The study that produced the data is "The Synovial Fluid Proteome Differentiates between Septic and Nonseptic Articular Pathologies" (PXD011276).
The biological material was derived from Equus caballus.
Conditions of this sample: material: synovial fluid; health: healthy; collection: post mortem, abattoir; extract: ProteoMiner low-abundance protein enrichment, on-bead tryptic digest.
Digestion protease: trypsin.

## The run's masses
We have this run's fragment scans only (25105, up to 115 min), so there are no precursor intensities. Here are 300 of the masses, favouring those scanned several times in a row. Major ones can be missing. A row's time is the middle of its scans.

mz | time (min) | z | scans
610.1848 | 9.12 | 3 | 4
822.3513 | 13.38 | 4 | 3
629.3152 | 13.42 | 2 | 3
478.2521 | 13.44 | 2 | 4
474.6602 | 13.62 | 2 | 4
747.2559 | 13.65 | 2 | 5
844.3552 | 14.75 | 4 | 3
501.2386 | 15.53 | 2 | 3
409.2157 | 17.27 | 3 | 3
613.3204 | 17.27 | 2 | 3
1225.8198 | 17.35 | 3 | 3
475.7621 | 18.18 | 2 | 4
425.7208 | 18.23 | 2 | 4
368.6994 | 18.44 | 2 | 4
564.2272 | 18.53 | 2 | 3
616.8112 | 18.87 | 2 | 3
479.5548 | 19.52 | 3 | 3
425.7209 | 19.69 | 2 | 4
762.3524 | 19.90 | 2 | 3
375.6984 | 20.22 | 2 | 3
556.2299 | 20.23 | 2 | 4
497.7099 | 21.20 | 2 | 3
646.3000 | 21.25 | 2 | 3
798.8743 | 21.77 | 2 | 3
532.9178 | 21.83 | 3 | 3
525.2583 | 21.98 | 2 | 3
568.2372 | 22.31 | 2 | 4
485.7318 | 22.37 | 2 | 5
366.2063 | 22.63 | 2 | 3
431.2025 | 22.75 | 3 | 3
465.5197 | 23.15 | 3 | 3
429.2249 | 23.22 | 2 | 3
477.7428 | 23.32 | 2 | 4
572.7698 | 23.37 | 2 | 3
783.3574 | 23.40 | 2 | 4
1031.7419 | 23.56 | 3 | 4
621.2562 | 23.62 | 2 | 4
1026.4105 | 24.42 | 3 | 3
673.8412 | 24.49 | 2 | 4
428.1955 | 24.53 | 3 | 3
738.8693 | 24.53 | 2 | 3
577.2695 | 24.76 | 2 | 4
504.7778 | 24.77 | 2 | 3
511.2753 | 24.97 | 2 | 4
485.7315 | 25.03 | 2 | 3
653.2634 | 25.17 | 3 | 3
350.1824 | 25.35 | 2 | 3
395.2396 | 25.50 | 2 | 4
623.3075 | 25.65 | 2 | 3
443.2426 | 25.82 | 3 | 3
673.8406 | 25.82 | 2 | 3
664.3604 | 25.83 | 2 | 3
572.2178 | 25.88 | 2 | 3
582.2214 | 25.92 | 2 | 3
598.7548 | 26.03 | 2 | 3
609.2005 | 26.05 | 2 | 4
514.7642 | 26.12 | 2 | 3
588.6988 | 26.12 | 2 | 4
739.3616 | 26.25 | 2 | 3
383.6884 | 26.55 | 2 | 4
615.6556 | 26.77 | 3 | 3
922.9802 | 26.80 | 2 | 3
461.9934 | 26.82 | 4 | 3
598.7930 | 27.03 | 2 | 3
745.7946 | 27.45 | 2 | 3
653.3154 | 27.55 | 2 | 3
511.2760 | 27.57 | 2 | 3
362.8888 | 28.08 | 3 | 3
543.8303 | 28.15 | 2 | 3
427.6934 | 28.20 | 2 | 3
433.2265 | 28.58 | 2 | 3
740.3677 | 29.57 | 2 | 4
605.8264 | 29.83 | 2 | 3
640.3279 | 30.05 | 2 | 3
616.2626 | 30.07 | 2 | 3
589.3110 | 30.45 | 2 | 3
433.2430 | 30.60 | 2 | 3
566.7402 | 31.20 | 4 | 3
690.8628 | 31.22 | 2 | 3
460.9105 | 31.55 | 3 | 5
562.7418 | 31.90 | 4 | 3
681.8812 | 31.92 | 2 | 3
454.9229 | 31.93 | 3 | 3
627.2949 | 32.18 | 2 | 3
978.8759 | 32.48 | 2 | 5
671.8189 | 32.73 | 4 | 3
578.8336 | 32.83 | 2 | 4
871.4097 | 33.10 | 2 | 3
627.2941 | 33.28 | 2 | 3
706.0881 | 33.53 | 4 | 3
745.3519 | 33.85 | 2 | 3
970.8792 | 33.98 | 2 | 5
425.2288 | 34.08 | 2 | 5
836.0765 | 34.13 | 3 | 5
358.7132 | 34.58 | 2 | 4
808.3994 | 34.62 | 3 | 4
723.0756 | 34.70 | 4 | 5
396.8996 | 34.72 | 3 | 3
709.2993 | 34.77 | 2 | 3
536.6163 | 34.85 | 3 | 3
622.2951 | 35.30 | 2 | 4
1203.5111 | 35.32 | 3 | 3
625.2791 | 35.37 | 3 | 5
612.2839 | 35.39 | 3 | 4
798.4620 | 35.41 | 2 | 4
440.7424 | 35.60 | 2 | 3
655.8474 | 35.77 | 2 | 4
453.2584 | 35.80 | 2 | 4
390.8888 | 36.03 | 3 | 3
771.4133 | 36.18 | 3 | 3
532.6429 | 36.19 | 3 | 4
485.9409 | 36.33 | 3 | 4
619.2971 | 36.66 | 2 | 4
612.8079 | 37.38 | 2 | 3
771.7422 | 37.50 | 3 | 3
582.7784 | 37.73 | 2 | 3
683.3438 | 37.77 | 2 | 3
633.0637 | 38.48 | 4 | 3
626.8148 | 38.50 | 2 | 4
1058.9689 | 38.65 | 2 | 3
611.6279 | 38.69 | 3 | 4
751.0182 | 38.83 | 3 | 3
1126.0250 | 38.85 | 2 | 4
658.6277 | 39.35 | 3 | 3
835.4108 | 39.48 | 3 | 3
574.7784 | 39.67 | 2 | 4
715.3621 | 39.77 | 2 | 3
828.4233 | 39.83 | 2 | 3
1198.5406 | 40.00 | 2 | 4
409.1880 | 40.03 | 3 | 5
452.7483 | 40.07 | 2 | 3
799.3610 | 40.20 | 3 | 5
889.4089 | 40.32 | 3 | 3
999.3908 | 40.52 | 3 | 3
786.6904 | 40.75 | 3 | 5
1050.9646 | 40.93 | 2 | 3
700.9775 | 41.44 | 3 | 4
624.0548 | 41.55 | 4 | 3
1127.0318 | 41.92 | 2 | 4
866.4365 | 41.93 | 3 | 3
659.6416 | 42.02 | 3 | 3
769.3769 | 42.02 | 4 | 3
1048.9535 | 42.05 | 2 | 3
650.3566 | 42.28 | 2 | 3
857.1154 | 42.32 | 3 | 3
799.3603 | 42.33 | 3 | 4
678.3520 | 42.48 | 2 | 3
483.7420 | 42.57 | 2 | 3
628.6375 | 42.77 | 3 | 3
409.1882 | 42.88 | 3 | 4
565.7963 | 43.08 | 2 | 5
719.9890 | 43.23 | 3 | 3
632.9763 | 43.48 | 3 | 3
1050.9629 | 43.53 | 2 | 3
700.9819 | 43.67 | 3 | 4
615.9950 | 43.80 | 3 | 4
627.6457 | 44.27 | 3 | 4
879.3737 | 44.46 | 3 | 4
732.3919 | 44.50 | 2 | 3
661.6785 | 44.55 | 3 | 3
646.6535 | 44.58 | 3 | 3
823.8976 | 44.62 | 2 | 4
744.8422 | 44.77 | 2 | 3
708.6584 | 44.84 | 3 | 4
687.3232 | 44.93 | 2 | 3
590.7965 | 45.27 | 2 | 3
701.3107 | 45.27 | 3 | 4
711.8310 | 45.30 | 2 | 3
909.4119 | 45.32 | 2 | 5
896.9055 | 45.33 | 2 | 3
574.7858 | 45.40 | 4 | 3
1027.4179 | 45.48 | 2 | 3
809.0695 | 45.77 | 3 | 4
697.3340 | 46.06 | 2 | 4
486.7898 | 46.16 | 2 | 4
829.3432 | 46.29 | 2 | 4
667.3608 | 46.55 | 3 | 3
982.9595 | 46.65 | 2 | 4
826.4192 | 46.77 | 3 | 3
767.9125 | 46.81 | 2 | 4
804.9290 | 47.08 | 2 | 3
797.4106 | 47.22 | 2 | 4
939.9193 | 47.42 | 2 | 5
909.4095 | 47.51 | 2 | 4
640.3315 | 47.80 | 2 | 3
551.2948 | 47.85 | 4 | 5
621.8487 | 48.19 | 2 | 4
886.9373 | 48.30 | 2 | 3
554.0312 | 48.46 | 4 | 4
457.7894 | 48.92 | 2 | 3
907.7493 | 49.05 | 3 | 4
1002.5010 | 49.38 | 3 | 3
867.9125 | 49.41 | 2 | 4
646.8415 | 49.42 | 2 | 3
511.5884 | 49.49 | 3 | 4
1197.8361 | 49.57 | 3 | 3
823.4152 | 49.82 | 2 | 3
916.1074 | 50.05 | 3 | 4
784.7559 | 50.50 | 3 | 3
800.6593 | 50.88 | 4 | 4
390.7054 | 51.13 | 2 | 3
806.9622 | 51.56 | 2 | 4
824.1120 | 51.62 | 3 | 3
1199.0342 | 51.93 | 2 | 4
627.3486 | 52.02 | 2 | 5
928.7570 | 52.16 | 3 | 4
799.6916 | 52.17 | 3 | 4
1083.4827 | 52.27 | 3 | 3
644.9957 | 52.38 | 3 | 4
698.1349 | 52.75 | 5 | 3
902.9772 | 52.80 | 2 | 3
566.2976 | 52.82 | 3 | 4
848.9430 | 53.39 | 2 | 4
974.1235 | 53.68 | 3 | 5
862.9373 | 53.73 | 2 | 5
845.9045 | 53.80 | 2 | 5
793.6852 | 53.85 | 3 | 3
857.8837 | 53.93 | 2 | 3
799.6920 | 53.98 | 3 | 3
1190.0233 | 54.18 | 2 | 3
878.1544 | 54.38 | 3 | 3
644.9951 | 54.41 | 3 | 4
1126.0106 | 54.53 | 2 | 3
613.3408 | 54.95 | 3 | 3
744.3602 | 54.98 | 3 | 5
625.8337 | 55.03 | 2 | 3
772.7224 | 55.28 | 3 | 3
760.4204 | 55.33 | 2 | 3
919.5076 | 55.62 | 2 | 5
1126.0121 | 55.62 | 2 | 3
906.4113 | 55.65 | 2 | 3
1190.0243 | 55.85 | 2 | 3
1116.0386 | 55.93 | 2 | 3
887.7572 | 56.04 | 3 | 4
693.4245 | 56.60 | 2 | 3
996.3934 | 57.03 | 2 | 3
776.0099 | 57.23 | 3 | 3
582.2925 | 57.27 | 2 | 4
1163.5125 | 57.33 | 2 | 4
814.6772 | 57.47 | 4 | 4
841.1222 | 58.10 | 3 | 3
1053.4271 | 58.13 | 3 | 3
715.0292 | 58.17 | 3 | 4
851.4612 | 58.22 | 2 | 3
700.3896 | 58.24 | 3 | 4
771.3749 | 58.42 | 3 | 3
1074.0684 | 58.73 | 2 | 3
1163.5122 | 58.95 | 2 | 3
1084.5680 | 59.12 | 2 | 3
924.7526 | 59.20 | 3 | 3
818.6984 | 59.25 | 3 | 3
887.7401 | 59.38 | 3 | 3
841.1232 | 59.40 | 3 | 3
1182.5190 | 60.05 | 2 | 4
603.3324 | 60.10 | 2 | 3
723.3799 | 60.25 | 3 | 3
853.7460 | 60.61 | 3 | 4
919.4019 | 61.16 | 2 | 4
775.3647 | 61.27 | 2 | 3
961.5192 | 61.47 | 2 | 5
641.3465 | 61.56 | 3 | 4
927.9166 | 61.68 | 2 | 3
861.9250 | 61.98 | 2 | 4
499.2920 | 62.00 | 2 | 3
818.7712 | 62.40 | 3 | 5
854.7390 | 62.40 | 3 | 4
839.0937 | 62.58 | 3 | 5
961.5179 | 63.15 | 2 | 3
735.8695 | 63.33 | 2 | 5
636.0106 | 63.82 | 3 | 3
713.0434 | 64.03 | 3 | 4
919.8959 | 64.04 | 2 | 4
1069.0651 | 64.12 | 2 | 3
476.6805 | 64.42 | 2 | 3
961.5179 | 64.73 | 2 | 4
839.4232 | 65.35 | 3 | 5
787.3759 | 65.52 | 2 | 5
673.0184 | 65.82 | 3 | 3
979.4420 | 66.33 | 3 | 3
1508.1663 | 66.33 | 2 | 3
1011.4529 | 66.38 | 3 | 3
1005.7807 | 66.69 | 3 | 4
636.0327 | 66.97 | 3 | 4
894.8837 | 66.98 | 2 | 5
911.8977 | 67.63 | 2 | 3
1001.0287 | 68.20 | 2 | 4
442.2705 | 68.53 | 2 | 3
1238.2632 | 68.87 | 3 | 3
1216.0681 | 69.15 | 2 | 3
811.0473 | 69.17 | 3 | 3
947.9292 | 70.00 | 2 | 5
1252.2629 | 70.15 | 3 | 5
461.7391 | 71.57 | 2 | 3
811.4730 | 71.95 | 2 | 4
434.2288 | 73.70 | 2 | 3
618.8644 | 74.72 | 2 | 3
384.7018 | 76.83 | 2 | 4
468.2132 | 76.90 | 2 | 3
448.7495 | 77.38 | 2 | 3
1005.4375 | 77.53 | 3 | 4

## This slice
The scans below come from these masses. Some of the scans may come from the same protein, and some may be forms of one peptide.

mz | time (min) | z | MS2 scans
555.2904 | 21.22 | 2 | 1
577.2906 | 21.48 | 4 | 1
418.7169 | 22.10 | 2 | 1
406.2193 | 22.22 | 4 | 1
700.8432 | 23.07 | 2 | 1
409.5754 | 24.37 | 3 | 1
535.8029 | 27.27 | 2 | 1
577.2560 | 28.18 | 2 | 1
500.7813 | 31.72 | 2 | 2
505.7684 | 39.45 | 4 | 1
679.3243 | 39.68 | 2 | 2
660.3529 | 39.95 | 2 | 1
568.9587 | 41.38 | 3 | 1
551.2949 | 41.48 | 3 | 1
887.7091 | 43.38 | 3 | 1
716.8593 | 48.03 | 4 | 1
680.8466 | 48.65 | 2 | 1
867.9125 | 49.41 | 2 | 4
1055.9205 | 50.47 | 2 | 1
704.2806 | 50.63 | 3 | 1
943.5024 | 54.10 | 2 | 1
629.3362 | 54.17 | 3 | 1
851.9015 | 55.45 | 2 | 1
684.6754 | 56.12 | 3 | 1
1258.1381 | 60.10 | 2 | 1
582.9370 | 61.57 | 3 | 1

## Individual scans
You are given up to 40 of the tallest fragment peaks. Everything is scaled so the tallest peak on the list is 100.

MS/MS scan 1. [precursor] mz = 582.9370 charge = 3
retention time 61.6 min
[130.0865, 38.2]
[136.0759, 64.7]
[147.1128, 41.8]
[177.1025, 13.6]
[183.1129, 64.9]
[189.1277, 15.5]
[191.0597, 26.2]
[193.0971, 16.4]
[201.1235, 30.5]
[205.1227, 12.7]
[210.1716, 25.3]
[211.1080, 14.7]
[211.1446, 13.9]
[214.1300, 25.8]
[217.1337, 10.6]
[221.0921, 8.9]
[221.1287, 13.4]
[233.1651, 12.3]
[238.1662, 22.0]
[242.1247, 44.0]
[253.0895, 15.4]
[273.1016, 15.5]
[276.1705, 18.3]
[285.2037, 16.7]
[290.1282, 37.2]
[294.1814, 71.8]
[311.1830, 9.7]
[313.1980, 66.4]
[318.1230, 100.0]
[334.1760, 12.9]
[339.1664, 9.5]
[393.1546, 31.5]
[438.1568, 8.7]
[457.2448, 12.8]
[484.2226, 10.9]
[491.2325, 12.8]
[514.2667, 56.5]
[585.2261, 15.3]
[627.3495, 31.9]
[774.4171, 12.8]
Peak assignments: 130.09 y(1)-NH3; 136.08 Imm-Y; 147.11 y(1); 276.17 y(2)-H2O; 294.18 y(2); 334.18 internal LGY; 438.16 b(4); 457.24 y(3); 514.27 y(4); 585.23 b(5); 627.35 y(5); 774.42 y(6)
Peptide: EVQGFESATFLGYFK with an aluminium ion in place of three protons (+23.958 Da) (unlocalised) 0.90
Protein: Gelsolin (GSN, Q28372)

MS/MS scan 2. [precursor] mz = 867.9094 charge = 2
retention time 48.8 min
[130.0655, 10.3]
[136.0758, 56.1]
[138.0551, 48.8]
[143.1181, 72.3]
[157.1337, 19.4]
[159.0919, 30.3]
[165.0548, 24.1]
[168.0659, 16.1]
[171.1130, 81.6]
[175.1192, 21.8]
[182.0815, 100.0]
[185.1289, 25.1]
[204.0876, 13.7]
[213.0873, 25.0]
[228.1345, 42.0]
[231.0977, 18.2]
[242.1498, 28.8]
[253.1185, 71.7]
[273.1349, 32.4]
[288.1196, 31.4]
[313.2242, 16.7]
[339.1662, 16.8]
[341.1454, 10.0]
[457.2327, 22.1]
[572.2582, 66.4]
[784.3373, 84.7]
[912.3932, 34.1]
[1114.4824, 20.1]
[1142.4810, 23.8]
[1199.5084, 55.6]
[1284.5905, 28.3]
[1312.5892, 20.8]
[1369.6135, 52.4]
Peak assignments: 136.08 Imm-Y; 143.12 internal GL-CO; 157.13 internal LA-CO; 159.09 Imm-W; 171.11 internal GL; 182.08 y(1); 185.13 internal LA; 213.09 internal DP; 228.13 internal GLG; 231.10 internal TE; 242.15 internal GLA; 253.12 y(2); 273.13 a(2); 288.12 internal TEG; 341.15 internal PDQ; 457.23 b(3); 572.26 b(4); 784.34 b(6); 912.39 b(7); 1142.48 b(9); 1199.51 b(10); 1284.59 a(11); 1312.59 b(11); 1369.61 b(12)
Peptide: NWRDPDQTEGLGLAY 0.99
Protein: Gelsolin (GSN, Q28372)

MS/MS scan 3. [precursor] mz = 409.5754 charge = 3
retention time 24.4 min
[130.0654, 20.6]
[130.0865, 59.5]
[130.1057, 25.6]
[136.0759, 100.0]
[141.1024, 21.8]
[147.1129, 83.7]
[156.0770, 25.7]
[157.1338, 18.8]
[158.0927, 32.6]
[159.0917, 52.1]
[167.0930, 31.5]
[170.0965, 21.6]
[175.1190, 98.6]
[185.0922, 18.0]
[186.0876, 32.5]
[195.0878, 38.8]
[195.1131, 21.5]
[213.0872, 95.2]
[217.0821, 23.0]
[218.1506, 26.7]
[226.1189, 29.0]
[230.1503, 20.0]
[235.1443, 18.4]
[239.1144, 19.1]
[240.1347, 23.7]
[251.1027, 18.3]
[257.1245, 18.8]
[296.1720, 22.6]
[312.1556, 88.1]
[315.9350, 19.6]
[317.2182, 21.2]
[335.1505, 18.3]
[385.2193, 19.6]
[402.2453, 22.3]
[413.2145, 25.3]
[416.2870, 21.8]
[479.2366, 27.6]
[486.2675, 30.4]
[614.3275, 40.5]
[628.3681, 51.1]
Peak assignments: 130.09 y(1)-NH3; 147.11 y(1); 218.15 y(2); 230.15 b(2); 257.12 internal GQA; 312.16 internal PDV; 317.22 y(3); 385.22 internal KGQA; 416.29 y(4); 486.27 b(5); 628.37 y(6)
Peptide: TKGQALPDVVAK 0.99
Protein: 10-formyltetrahydrofolate dehydrogenase (ALDH1L1, H9H007)

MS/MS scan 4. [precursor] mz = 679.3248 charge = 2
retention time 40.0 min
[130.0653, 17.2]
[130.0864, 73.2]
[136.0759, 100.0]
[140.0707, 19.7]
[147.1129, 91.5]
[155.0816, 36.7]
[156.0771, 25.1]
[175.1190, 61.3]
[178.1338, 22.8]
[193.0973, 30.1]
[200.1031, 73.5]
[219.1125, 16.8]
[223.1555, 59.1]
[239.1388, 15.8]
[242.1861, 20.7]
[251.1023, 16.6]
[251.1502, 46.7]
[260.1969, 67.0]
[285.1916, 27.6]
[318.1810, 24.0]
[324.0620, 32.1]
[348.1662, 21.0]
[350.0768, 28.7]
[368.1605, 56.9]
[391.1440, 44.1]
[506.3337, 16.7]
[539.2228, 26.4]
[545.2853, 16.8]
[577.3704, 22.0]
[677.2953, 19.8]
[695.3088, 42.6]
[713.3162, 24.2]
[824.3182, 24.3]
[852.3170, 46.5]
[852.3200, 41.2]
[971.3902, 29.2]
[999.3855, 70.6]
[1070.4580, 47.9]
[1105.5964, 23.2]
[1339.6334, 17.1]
Peak assignments: 130.09 y(1)-NH3; 147.11 y(1); 200.10 b(3); 242.19 y(2)-H2O; 260.20 y(2); 318.18 internal AFV; 506.33 y(4); 577.37 y(5); 713.32 y(6)-NH3; 824.32 a(9); 852.32 b(9); 971.39 a(10); 999.39 b(10)
Peptide: AGALNSNDAFVLK with a calcium ion in place of two protons (+37.947 Da) (unlocalised) 0.90
Protein: Gelsolin (GSN, Q28372)

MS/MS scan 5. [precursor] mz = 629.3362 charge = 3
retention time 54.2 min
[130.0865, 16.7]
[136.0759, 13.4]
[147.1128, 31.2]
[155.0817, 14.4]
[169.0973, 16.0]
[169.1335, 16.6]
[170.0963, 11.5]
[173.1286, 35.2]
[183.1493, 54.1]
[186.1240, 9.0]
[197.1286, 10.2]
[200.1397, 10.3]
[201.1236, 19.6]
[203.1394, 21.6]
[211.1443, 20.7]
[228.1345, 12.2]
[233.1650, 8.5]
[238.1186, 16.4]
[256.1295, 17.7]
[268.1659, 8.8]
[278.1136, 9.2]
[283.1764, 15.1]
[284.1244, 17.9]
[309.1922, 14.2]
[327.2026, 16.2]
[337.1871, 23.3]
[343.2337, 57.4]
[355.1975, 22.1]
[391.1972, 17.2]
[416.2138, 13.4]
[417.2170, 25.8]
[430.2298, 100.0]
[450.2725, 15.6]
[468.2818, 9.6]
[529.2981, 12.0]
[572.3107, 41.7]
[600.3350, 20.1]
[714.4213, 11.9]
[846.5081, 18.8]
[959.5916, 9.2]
Peak assignments: 130.09 y(1)-NH3; 147.11 y(1); 169.10 b(2)-H2O; 238.12 internal SPA-H2O; 256.13 internal SPA; 268.17 b(3)-H2O; 284.12 internal PGE; 327.20 internal VNL; 430.23 y(4); 529.30 y(5); 600.34 y(6)
Peptide: VSVNLEESPAFLAVPGEK 0.60
Protein: Alpha-2-macroglobulin (A2M, F6RI47), if the peptide is right

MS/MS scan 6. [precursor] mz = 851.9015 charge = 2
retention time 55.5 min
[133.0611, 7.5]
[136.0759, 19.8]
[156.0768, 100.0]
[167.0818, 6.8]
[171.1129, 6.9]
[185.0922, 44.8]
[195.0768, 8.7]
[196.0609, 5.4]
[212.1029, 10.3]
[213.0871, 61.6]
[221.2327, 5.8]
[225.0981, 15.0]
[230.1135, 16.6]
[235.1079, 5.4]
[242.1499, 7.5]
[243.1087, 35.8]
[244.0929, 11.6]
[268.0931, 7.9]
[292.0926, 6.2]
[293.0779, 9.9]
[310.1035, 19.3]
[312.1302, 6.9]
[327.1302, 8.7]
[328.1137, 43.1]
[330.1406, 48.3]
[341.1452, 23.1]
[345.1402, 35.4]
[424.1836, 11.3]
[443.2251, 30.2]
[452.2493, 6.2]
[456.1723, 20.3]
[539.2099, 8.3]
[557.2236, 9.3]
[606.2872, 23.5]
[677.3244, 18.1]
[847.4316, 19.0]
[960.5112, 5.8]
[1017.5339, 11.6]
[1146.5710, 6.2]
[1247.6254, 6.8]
Peak assignments: 136.08 Imm-Y; 156.08 y(1); 171.11 internal GL; 185.09 a(2); 195.08 b(2)-H2O; 212.10 internal QT-H2O; 213.09 b(2); 225.10 y(2)-H2O; 230.11 internal QT; 235.11 internal AY; 242.15 internal GLA; 243.11 y(2); 244.09 internal DQ; 310.10 b(3)-H2O; 312.13 y(3)-H2O; 327.13 internal DQT-H2O; 328.11 b(3); 330.14 y(3); 341.15 internal PDQ; 345.14 internal DQT; 443.23 y(4); 456.17 b(4); 539.21 b(5)-H2O; 557.22 b(5); 606.29 y(5); 677.32 y(6); 847.43 y(8); 960.51 y(9); 1017.53 y(10); 1146.57 y(11); 1247.63 y(12)
Peptide: DPDQTEGLGLAYLSSH 0.99
Protein: Gelsolin (GSN, Q28372)

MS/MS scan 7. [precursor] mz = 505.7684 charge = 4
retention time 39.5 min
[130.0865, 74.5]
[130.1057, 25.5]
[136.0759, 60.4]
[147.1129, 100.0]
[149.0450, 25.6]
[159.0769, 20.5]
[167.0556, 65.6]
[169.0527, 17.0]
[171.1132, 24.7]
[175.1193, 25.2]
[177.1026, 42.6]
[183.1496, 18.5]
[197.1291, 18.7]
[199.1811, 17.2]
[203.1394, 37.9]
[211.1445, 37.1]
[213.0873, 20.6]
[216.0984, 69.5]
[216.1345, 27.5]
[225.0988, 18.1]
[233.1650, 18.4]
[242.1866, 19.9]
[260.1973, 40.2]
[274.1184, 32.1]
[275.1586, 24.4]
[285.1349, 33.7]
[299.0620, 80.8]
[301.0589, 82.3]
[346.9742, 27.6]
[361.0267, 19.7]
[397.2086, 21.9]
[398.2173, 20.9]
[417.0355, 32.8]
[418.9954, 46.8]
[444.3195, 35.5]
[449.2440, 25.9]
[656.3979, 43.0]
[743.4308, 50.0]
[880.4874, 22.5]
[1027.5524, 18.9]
Peak assignments: 130.09 y(1)-NH3; 147.11 y(1); 216.13 b(2); 242.19 y(2)-H2O; 260.20 y(2); 397.21 internal PDLA; 398.22 internal IFH; 444.32 y(4); 656.40 y(6); 743.43 y(7); 880.49 y(8); 1027.55 y(9)
Peptide: SKGFSSASQIFHSPDLAIK 0.90
Protein: Serpin family G member 1 (SERPING1, F7CZW9)

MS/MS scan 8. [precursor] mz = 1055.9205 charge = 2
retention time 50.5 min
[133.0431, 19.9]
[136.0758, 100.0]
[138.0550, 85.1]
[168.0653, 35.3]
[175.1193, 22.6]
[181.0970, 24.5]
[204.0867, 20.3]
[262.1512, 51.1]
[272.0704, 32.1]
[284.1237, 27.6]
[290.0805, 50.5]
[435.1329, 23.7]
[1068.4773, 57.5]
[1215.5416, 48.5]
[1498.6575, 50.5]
Peak assignments: 133.04 Imm-C(cam); 136.08 Imm-Y; 175.12 y(1); 262.15 y(2); 272.07 b(2)-H2O; 284.12 internal PAD; 290.08 b(2); 435.13 b(3)-H2O; 1068.48 y(9); 1215.54 y(10); 1498.66 y(13)
Peptide: EC(+57.02)YC(+57.02)PADFPSALYC(+57.02)DSR 0.90
Protein: Proline and arginine rich end leucine rich repeat protein (PRELP, A0A5F5PMQ1)

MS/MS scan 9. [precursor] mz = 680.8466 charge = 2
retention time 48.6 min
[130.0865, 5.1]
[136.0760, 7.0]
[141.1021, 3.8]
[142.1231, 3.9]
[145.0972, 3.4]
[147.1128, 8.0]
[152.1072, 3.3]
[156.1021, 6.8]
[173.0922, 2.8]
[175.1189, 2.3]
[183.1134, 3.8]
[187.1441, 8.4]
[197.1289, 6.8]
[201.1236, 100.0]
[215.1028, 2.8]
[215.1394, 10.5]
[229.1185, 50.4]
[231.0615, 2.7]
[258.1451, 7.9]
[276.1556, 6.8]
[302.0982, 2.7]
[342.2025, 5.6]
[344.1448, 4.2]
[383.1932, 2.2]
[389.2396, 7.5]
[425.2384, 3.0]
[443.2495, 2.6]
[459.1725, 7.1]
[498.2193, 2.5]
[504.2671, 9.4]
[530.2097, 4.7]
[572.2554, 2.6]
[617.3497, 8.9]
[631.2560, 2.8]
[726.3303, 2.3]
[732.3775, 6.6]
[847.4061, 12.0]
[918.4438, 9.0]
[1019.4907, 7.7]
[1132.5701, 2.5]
Peak assignments: 130.09 y(1)-NH3; 145.10 internal TA-CO; 147.11 y(1); 173.09 internal TA; 187.14 internal LT-CO; 197.13 internal LT-H2O; 201.12 a(2); 215.14 internal LT; 229.12 b(2); 231.06 internal N(+0.98)D; 258.15 y(2)-H2O; 276.16 y(2); 302.10 internal AN(+0.98)D; 342.20 b(3); 344.14 internal N(+0.98)DI; 389.24 y(3); 425.24 b(4)-H2O; 443.25 b(4); 459.17 internal N(+0.98)DID; 504.27 y(4); 617.35 y(5); 726.33 b(7)-H2O; 732.38 y(6); 847.41 y(7); 918.44 y(8); 1019.49 y(9); 1132.57 y(10)
Peptide: DILTAN(+0.98)DIDIEK 0.99
Protein: Apolipoprotein D (APOD, A0A9L0SZP4)

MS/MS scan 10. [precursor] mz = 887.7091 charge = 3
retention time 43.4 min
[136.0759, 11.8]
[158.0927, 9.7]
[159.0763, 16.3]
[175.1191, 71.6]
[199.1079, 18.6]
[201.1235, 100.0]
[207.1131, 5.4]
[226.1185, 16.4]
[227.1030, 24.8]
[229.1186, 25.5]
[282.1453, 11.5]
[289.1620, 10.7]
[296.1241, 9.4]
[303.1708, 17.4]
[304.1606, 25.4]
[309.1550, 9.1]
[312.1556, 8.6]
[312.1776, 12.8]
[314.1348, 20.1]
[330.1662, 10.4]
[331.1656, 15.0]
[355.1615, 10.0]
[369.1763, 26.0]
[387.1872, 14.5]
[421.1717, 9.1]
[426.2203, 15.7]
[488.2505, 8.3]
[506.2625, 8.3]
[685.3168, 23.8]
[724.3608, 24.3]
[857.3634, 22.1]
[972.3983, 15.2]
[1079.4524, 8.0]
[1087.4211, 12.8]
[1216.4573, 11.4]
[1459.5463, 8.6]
Peak assignments: 158.09 y(1)-NH3; 159.08 internal TG; 175.12 y(1); 199.11 internal PE-CO; 201.12 a(2); 227.10 internal PE; 229.12 b(2); 296.12 internal PES-H2O; 312.16 b(3)-H2O; 312.18 y(2); 314.13 internal PES; 330.17 b(3); 369.18 b(4)-H2O; 387.19 b(4); 426.22 y(3); 685.32 y(5); 857.36 y(7); 972.40 y(8); 1087.42 y(9); 1216.46 y(10); 1459.55 y(12)
Peptide: DLTGFPESLNQNEEDDGDC(+57.02)VNHR 0.99
Protein: Alpha-2-macroglobulin (A2M, F6RI47)

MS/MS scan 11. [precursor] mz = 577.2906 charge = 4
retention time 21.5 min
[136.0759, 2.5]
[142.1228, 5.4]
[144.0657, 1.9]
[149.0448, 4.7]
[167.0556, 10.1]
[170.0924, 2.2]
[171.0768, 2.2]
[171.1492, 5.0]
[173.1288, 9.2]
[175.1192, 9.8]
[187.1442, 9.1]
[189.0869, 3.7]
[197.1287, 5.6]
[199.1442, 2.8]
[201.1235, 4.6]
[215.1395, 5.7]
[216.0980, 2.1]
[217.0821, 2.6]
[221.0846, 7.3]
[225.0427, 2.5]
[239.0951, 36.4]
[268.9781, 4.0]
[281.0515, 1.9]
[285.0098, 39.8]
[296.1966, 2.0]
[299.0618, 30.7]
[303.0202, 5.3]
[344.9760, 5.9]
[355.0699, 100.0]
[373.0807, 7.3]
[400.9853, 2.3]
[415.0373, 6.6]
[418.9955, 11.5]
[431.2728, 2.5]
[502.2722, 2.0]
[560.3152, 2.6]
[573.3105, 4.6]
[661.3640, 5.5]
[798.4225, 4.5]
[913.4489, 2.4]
Peak assignments: 175.12 y(1); 187.14 a(2); 197.13 b(2)-H2O; 215.14 b(2); 296.20 b(3)-H2O; 431.27 y(3); 560.32 y(4); 661.36 y(5); 798.42 y(6); 913.45 y(7)
Peptide: ITVVAGEHNTEEIDHTEQKR 0.90
Protein: Coagulation factor IX (F9, F6RFT9)

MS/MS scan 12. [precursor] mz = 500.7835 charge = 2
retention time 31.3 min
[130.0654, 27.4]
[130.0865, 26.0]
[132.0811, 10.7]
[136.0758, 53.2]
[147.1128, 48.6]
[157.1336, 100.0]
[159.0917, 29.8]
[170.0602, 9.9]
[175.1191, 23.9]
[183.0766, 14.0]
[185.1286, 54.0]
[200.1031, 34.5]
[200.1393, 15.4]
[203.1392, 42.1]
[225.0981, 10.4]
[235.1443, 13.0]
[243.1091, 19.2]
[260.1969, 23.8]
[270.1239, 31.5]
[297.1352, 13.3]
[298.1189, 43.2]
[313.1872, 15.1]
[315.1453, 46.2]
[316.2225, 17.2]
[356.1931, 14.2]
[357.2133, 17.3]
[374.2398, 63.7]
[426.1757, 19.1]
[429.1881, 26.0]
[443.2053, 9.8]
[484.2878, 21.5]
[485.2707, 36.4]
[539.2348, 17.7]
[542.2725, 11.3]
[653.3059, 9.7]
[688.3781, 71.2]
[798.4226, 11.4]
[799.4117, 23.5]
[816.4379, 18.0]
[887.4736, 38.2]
Peak assignments: 130.09 y(1)-NH3; 147.11 y(1); 157.13 a(2); 159.09 Imm-W; 185.13 b(2); 200.10 internal AQ; 243.11 internal QN; 260.20 y(2); 313.19 b(3); 315.15 internal QW; 356.19 internal QNL; 357.21 y(3)-NH3; 374.24 y(3); 429.19 internal WQN; 443.21 internal QWQ; 484.29 y(4)-H2O; 485.27 y(4)-NH3; 542.27 internal WQNL; 688.38 y(5); 799.41 y(6)-NH3; 816.44 y(6); 887.47 y(7)
Peptide: IAQWQNLK 0.99
Protein: Alpha-2-macroglobulin (A2M, F6RI47)

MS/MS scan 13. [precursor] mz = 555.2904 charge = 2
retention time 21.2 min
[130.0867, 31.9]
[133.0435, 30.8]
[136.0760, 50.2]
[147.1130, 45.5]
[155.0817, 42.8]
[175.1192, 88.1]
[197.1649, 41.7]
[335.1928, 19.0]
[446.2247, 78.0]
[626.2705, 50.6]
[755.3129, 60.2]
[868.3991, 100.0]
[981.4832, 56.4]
Peak assignments: 133.04 Imm-C(cam); 136.08 Imm-Y; 175.12 y(1); 626.27 y(4); 755.31 y(5); 868.40 y(6); 981.48 y(7)
Peptide: KLIEYC(+57.02)QR 0.99
Protein: 10-formyltetrahydrofolate dehydrogenase (ALDH1L1, H9H007)

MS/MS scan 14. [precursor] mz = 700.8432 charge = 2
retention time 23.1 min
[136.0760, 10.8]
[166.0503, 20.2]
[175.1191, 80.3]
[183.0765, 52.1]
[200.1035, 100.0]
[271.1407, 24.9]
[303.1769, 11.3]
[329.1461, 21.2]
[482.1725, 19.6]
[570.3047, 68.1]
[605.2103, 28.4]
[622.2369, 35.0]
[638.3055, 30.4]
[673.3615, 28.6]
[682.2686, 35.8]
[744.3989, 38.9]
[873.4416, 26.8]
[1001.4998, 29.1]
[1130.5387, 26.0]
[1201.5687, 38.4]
Peak assignments: 175.12 y(1); 183.08 b(2)-NH3; 200.10 b(2); 271.14 b(3); 303.18 y(2); 329.15 internal QAE; 673.36 y(5); 744.40 y(6); 873.44 y(7); 1001.50 y(8); 1130.54 y(9); 1201.57 y(10)
Peptide: AQAEQEAQELQR 0.99
Protein: Plectin (PLEC, A0A9L0RSR0)

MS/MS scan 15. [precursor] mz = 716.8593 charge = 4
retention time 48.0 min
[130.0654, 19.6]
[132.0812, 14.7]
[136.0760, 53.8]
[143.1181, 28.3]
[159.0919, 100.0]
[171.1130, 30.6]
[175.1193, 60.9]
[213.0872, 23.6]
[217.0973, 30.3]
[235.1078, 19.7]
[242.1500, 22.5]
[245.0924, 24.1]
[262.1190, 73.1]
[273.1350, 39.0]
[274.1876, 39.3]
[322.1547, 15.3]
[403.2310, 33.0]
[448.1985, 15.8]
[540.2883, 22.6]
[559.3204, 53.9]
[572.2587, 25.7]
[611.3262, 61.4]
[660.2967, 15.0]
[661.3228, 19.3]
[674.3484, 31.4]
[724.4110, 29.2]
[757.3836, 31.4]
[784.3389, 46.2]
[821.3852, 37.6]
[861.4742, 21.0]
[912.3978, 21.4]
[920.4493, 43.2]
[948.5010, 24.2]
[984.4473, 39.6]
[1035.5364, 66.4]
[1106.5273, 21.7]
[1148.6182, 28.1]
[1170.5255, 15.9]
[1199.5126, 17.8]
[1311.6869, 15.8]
Compared with scan 2, the neutral mass is about 1129.60 Da heavier. Shared peaks include that scan's b(4), b(6), b(7) and b(10). Moved by the same mass: scan 2's y(1) to 1311.69 (y(11) here).
Peak assignments: 136.08 Imm-Y; 143.12 internal GL-CO; 159.09 Imm-W; 171.11 internal GL; 175.12 y(1); 213.09 internal DP; 235.11 internal AY; 242.15 internal GLA; 273.14 a(2); 403.23 y(3); 540.29 y(4); 572.26 b(4); 611.33 y(5); 724.41 y(6); 784.34 b(6); 861.47 y(7); 912.40 b(7); 948.50 y(8); 1035.54 y(9); 1148.62 y(10); 1199.51 b(10); 1311.69 y(11)
Peptide: NWRDPDQTEGLGLAYLSSHIAHVER 0.99
Protein: Gelsolin (GSN, Q28372)

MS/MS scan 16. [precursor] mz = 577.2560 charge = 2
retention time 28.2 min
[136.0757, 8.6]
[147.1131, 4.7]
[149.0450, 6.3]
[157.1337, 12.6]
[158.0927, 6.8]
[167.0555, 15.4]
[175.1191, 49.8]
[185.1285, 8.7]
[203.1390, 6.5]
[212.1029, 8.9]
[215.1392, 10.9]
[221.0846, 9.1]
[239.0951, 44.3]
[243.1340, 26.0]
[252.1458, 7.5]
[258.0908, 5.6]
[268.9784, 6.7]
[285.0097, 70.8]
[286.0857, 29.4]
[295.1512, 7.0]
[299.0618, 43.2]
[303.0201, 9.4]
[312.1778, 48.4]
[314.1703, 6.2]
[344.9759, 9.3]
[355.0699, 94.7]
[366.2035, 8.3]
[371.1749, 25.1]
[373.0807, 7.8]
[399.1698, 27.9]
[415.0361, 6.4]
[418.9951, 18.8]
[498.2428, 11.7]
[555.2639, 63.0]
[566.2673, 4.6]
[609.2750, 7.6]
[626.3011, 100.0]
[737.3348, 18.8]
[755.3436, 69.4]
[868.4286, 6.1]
Peak assignments: 157.13 internal AL-CO; 158.09 y(1)-NH3; 175.12 y(1); 185.13 internal AL; 215.14 internal LE-CO; 243.13 internal LE; 258.09 a(3); 286.09 b(3); 295.15 y(2)-NH3; 312.18 y(2); 314.17 internal ALE; 371.17 a(4); 399.17 b(4); 498.24 y(4); 555.26 y(5); 609.28 y(6)-NH3; 626.30 y(6); 737.33 y(7)-H2O; 755.34 y(7); 868.43 y(8)
Peptide: C(+39.99)AALEAGGEHR 0.70
Protein: Endosialin (CD248, A0A3Q2HA78), if the peptide is right

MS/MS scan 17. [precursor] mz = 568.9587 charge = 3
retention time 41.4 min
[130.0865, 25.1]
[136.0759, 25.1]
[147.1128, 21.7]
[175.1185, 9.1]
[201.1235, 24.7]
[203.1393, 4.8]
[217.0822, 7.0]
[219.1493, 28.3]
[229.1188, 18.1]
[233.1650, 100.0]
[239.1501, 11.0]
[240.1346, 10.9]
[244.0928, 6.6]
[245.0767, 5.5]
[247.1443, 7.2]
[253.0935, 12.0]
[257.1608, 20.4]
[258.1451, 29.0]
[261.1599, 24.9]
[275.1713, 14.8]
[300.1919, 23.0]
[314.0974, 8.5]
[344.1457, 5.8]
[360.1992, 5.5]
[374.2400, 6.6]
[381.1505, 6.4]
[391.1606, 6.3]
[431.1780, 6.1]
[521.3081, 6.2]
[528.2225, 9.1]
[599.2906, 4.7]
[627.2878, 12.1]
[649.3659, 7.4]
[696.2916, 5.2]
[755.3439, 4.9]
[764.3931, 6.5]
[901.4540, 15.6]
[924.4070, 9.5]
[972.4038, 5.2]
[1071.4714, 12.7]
Peak assignments: 130.09 y(1)-NH3; 147.11 y(1); 201.12 internal SI; 217.08 internal ED-CO; 219.15 internal FV-CO; 229.12 internal VE; 233.17 a(2); 244.09 internal DQ; 245.08 internal ED; 247.14 internal FV; 253.09 internal HD; 257.16 y(2)-H2O; 258.15 y(2)-NH3; 261.16 b(2); 275.17 y(2); 344.15 internal VED; 374.24 y(3); 381.15 internal HDQ; 391.16 internal DQF; 431.18 internal VEDS; 521.31 y(4); 528.22 internal HDQF; 649.37 y(5); 764.39 y(6); 901.45 y(7)
Peptide: LFVEDSIHDQFVQK 0.99
Protein: 10-formyltetrahydrofolate dehydrogenase (ALDH1L1, H9H007)

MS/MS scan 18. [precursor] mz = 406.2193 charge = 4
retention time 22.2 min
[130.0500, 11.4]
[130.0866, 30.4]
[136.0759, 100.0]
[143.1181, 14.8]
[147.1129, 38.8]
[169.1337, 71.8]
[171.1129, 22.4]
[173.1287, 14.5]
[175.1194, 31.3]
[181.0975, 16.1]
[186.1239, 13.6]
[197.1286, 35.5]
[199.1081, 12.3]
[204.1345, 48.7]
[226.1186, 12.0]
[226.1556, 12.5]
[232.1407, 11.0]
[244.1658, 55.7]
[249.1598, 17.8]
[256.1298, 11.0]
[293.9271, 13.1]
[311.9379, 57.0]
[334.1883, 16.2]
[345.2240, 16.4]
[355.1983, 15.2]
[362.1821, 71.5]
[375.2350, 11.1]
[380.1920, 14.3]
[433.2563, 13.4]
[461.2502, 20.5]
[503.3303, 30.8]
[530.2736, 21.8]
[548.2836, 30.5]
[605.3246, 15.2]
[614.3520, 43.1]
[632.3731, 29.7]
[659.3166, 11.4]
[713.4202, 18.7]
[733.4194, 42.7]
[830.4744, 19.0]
Peak assignments: 130.09 y(1)-NH3; 147.11 y(1); 362.18 b(3)-H2O; 380.19 b(3); 461.25 b(4)-H2O; 503.33 y(4); 548.28 b(5)-H2O; 632.37 y(5); 733.42 y(6); 830.47 y(7)
Peptide: EIHVSEPPTETVRK 0.90
Protein: Alpha-2-macroglobulin (A2M, F6RI47)

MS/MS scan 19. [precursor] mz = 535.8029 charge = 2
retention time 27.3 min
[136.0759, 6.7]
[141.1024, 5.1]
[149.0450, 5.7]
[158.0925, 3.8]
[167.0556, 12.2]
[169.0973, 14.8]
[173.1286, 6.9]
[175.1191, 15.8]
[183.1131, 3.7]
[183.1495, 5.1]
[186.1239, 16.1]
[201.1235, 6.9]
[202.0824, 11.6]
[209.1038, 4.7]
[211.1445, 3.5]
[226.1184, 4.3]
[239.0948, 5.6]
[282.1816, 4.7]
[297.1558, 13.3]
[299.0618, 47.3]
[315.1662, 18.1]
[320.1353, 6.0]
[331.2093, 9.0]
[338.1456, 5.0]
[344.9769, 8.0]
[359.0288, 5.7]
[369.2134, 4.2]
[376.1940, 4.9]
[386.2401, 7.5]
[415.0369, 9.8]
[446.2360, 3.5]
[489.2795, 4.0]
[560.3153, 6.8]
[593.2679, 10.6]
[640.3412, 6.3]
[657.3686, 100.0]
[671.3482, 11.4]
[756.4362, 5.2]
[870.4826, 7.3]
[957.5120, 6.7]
Peak assignments: 141.10 internal PA-CO; 158.09 y(1)-NH3; 169.10 internal PA; 173.13 a(2); 175.12 y(1); 183.11 b(2)-H2O; 201.12 b(2); 202.08 internal SN; 282.18 internal PAI; 297.16 b(3)-H2O; 315.17 b(3); 369.21 internal PAIS; 376.19 y(3); 489.28 y(4); 560.32 y(5); 640.34 y(6)-NH3; 657.37 y(6); 756.44 y(7); 870.48 y(8); 957.51 y(9)
Peptide: ISNVPAISNR 0.99
Protein: Proline and arginine rich end leucine rich repeat protein (PRELP, A0A5F5PMQ1)

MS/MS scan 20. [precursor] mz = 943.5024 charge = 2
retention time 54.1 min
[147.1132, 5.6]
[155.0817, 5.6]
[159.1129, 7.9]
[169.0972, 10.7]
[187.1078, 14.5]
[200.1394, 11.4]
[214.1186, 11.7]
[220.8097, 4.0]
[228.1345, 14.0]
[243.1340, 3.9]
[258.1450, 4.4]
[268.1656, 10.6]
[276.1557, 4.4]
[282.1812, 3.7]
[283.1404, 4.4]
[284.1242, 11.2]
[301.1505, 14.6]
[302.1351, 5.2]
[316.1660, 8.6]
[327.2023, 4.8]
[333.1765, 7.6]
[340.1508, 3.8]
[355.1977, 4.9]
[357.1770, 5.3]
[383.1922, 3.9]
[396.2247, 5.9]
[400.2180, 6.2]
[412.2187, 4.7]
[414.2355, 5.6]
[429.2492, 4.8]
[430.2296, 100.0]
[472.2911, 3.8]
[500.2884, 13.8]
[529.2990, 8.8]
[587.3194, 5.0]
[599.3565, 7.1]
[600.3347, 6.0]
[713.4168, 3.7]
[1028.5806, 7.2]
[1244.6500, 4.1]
Peak assignments: 147.11 y(1); 155.08 internal PG; 159.11 a(2); 169.10 b(2)-H2O; 187.11 b(2); 200.14 internal NL-CO; 214.12 internal VN; 228.13 internal NL; 243.13 internal LE; 258.15 y(2)-H2O; 268.17 b(3)-H2O; 276.16 y(2); 283.14 internal SVN-H2O; 284.12 internal PGE; 301.15 internal SVN; 316.17 internal PAF; 327.20 internal VNL; 333.18 y(3); 357.18 internal NLE; 383.19 b(4)-NH3; 400.22 b(4); 412.22 y(4)-H2O; 414.24 internal SVNL; 429.25 internal PAFL; 430.23 y(4); 500.29 internal PAFLA; 529.30 y(5); 599.36 internal PAFLAV; 600.33 y(6); 713.42 y(7); 1028.58 y(10); 1244.65 y(12)
Peptide: VSVNLEESPAFLAVPGEK 0.95
Protein: Alpha-2-macroglobulin (A2M, F6RI47)

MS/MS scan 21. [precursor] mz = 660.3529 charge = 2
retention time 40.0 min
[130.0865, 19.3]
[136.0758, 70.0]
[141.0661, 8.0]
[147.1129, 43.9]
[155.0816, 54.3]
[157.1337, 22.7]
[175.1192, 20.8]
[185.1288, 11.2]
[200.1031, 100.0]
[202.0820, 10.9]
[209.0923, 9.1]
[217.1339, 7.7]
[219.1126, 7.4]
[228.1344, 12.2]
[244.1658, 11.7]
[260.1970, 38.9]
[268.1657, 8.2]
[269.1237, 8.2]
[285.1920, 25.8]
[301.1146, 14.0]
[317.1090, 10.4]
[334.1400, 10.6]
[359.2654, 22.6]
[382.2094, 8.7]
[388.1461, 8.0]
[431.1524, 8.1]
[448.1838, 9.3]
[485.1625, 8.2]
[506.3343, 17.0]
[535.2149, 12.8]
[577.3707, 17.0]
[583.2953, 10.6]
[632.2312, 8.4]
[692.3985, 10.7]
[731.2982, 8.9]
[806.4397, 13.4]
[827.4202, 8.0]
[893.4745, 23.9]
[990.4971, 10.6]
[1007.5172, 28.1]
Compared with scan 4, the neutral mass is about 37.94 Da lighter. Shared peaks include that scan's b(3), y(1), y(2), y(4) and y(5).
Peak assignments: 130.09 y(1)-NH3; 147.11 y(1); 157.13 internal AL-CO; 185.13 internal AL; 200.10 b(3); 202.08 internal NS; 219.11 internal AF; 228.13 internal LN; 260.20 y(2); 301.11 internal NDA; 317.11 internal SND; 334.14 internal DAF; 359.27 y(3); 388.15 internal SNDA; 431.15 internal NSND; 448.18 internal NDAF; 506.33 y(4); 577.37 y(5); 692.40 y(6); 806.44 y(7); 893.47 y(8); 990.50 y(9)-NH3; 1007.52 y(9)
Peptide: AGALNSNDAFVLK 0.99
Protein: Gelsolin (GSN, Q28372)

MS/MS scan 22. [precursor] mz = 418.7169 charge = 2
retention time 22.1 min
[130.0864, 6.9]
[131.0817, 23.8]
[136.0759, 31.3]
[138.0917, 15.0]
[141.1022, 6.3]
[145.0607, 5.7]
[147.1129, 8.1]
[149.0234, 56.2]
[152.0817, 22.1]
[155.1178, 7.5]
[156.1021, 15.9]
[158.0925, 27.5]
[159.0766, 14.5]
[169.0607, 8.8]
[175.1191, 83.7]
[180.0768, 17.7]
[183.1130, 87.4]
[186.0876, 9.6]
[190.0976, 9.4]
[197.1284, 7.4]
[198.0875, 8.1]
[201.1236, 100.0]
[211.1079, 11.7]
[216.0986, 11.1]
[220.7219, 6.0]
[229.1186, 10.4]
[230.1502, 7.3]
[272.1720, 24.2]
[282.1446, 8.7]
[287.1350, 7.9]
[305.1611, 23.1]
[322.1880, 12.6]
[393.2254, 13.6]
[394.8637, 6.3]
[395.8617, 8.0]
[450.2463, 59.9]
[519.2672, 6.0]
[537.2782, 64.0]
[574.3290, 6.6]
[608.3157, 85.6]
Peak assignments: 131.08 internal AS-CO; 145.06 internal SG; 158.09 y(1)-NH3; 159.08 internal AS; 175.12 y(1); 198.09 internal ASG-H2O; 201.12 a(2); 211.11 b(2)-H2O; 216.10 internal ASG; 229.12 b(2); 282.14 b(3)-H2O; 287.14 internal ASGA; 305.16 y(2)-NH3; 322.19 y(2); 393.23 y(3); 450.25 y(4); 519.27 y(5)-H2O; 537.28 y(5); 608.32 y(6)
Peptide: EVASGAFR 0.99
Protein: Chondroadherin (CHAD, A0A9L0TS53)

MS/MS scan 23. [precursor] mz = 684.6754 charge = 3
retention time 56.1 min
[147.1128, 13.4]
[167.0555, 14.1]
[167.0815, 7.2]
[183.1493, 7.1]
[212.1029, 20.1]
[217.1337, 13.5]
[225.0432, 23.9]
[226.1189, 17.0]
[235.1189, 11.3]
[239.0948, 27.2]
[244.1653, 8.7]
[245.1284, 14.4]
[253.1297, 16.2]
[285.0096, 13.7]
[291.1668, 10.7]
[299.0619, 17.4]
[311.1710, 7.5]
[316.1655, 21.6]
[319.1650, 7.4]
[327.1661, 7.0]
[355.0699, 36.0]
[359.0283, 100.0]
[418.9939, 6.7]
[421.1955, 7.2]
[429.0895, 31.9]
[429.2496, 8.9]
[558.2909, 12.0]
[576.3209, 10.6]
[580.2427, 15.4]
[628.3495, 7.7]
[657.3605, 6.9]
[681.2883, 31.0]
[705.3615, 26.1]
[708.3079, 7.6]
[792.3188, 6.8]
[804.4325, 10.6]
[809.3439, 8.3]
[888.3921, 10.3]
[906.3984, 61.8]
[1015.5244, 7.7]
Peak assignments: 147.11 y(1); 217.13 a(2); 245.13 b(2); 291.17 y(3); 316.17 internal PFA; 327.17 internal PQT; 429.25 internal PFAL; 558.29 internal PFALE; 576.32 b(5); 580.24 y(5); 657.36 internal PFALEV; 681.29 y(6); 705.36 b(6); 792.32 y(7)-NH3; 804.43 b(7); 809.34 y(7); 888.39 y(8)-H2O; 906.40 y(8); 1015.52 b(9)-H2O
Peptide: FPFALEVQTLPQTC(+57.02)EGSK 0.99
Protein: Alpha-2-macroglobulin (A2M, F6RI47)

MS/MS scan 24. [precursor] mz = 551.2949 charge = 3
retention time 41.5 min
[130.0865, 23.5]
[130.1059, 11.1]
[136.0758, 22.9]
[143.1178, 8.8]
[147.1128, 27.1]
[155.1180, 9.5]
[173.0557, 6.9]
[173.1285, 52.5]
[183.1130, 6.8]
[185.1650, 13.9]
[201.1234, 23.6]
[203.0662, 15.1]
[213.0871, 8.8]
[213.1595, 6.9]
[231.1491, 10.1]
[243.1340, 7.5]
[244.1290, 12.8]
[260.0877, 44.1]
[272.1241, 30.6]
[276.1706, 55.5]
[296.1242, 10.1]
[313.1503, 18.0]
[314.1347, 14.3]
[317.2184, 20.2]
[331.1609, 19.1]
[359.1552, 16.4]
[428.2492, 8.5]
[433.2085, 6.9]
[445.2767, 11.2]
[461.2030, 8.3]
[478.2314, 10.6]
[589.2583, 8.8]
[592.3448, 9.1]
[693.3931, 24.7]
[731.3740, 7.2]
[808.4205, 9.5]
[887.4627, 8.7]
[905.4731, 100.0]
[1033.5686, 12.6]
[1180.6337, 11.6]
Peak assignments: 130.09 y(1)-NH3; 147.11 y(1); 173.06 internal DG; 173.13 a(2); 183.11 b(2)-H2O; 201.12 b(2); 203.07 internal SD; 213.09 internal PD; 260.09 internal SDG; 272.12 internal DGV; 276.17 internal FK; 296.12 internal PDT-H2O; 314.13 internal PDT; 317.22 y(3); 359.16 internal SDGV; 428.25 y(4)-NH3; 445.28 y(4); 461.20 internal PDTF; 589.26 internal PDTFQ; 592.34 y(5); 693.39 y(6); 808.42 y(7); 887.46 y(8)-H2O; 905.47 y(8); 1033.57 y(9); 1180.63 y(10)
Peptide: LSDGVFKPDTFQGLK 0.99
Protein: Proline and arginine rich end leucine rich repeat protein (PRELP, A0A5F5PMQ1)

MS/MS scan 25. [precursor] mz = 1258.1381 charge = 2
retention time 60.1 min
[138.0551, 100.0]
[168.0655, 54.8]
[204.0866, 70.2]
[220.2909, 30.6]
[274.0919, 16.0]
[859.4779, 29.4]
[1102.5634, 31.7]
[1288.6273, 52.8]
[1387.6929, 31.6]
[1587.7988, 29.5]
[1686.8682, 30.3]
Peak assignments: 859.48 y(8); 1102.56 y(10); 1288.63 y(12); 1387.69 y(13); 1587.80 y(15); 1686.87 y(16)
Peptide: VSNGAGPM(+15.99)VVSLVADENPFAQGALR 0.90
Protein: Gelsolin (GSN, Q28372)

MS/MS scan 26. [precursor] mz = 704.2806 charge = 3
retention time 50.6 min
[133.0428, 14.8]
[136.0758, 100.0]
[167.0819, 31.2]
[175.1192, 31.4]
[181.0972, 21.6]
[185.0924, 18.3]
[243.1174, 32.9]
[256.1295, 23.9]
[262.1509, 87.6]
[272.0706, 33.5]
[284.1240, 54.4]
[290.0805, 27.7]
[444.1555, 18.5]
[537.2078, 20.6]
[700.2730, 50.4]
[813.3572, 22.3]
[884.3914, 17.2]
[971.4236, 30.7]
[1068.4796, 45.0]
The same neutral mass as scan 8, in a different charge state and at about the same time. Shared peaks include scan 8's b(2), y(1), y(2) and y(9).
Peak assignments: 133.04 Imm-C(cam); 136.08 Imm-Y; 167.08 internal PS-H2O; 175.12 y(1); 185.09 internal PS; 256.13 internal PSA; 262.15 y(2); 272.07 b(2)-H2O; 284.12 internal PAD; 290.08 b(2); 444.16 internal C(+57.02)PAD; 537.21 y(4); 700.27 y(5); 813.36 y(6); 884.39 y(7); 971.42 y(8); 1068.48 y(9)
Peptide: EC(+57.02)YC(+57.02)PADFPSALYC(+57.02)DSR 0.99
Protein: Proline and arginine rich end leucine rich repeat protein (PRELP, A0A5F5PMQ1)

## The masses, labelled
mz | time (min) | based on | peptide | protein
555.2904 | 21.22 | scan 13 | KLIEYC(+57.02)QR | ALDH1L1
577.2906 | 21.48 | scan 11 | ITVVAGEHNTEEIDHTEQKR | Coagulation factor IX (F6RFT9)
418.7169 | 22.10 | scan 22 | EVASGAFR | CHAD
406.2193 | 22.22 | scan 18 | EIHVSEPPTETVRK | A2M
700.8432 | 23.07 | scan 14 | AQAEQEAQELQR | PLEC
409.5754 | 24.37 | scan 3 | TKGQALPDVVAK | ALDH1L1
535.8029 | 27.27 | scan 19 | ISNVPAISNR | PRELP
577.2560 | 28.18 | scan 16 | C(+39.99)AALEAGGEHR (uncertain) | CD248, if the peptide is right
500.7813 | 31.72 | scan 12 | IAQWQNLK | A2M
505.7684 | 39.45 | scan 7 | SKGFSSASQIFHSPDLAIK | SERPING1
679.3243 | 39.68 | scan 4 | AGALNSNDAFVLK and a calcium ion in place of two protons (+37.947 Da), position not fixed by the fragments | GSN
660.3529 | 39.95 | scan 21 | AGALNSNDAFVLK | GSN
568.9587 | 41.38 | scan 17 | LFVEDSIHDQFVQK | ALDH1L1
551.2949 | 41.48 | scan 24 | LSDGVFKPDTFQGLK | PRELP
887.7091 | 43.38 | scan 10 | DLTGFPESLNQNEEDDGDC(+57.02)VNHR | A2M
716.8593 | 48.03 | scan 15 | NWRDPDQTEGLGLAYLSSHIAHVER | GSN
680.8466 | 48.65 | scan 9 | DILTAN(+0.98)DIDIEK | APOD
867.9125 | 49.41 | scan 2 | NWRDPDQTEGLGLAY | GSN
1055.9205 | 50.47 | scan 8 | EC(+57.02)YC(+57.02)PADFPSALYC(+57.02)DSR | PRELP
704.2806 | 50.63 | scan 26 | EC(+57.02)YC(+57.02)PADFPSALYC(+57.02)DSR | PRELP
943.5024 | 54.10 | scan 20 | VSVNLEESPAFLAVPGEK | A2M
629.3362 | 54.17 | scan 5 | VSVNLEESPAFLAVPGEK (uncertain) | A2M, if the peptide is right
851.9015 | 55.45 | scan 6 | DPDQTEGLGLAYLSSH | GSN
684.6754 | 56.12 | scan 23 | FPFALEVQTLPQTC(+57.02)EGSK | A2M
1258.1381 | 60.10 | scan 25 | VSNGAGPM(+15.99)VVSLVADENPFAQGALR | GSN
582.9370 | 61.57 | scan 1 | EVQGFESATFLGYFK plus an aluminium ion in place of three protons (+23.958 Da), site not determined | GSN

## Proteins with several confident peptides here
- Scans 1, 2, 4, 6, 15, 21 and 25: 6 peptides of Gelsolin (GSN, Q28372). These scans cover residues 97-111, 252-276, 344-368 and 534-546 of its 731 residues.
- Scans 3, 13 and 17: 3 peptides of 10-formyltetrahydrofolate dehydrogenase (ALDH1L1, H9H007). These scans cover residues 61-72, 725-738 and 769-776 of its 914 residues.
- Scans 8, 19, 24 and 26: 3 peptides of Proline and arginine rich end leucine rich repeat protein (PRELP, A0A5F5PMQ1). These scans cover residues 95-111, 226-240 and 322-331 of its 401 residues.
- Scans 10, 12, 18, 20 and 23: 5 peptides of Alpha-2-macroglobulin (A2M, F6RI47). These scans cover residues 175-182, 626-648, 723-736, 827-844 and 1341-1358 of its 1476 residues. Scan 5 may belong here too.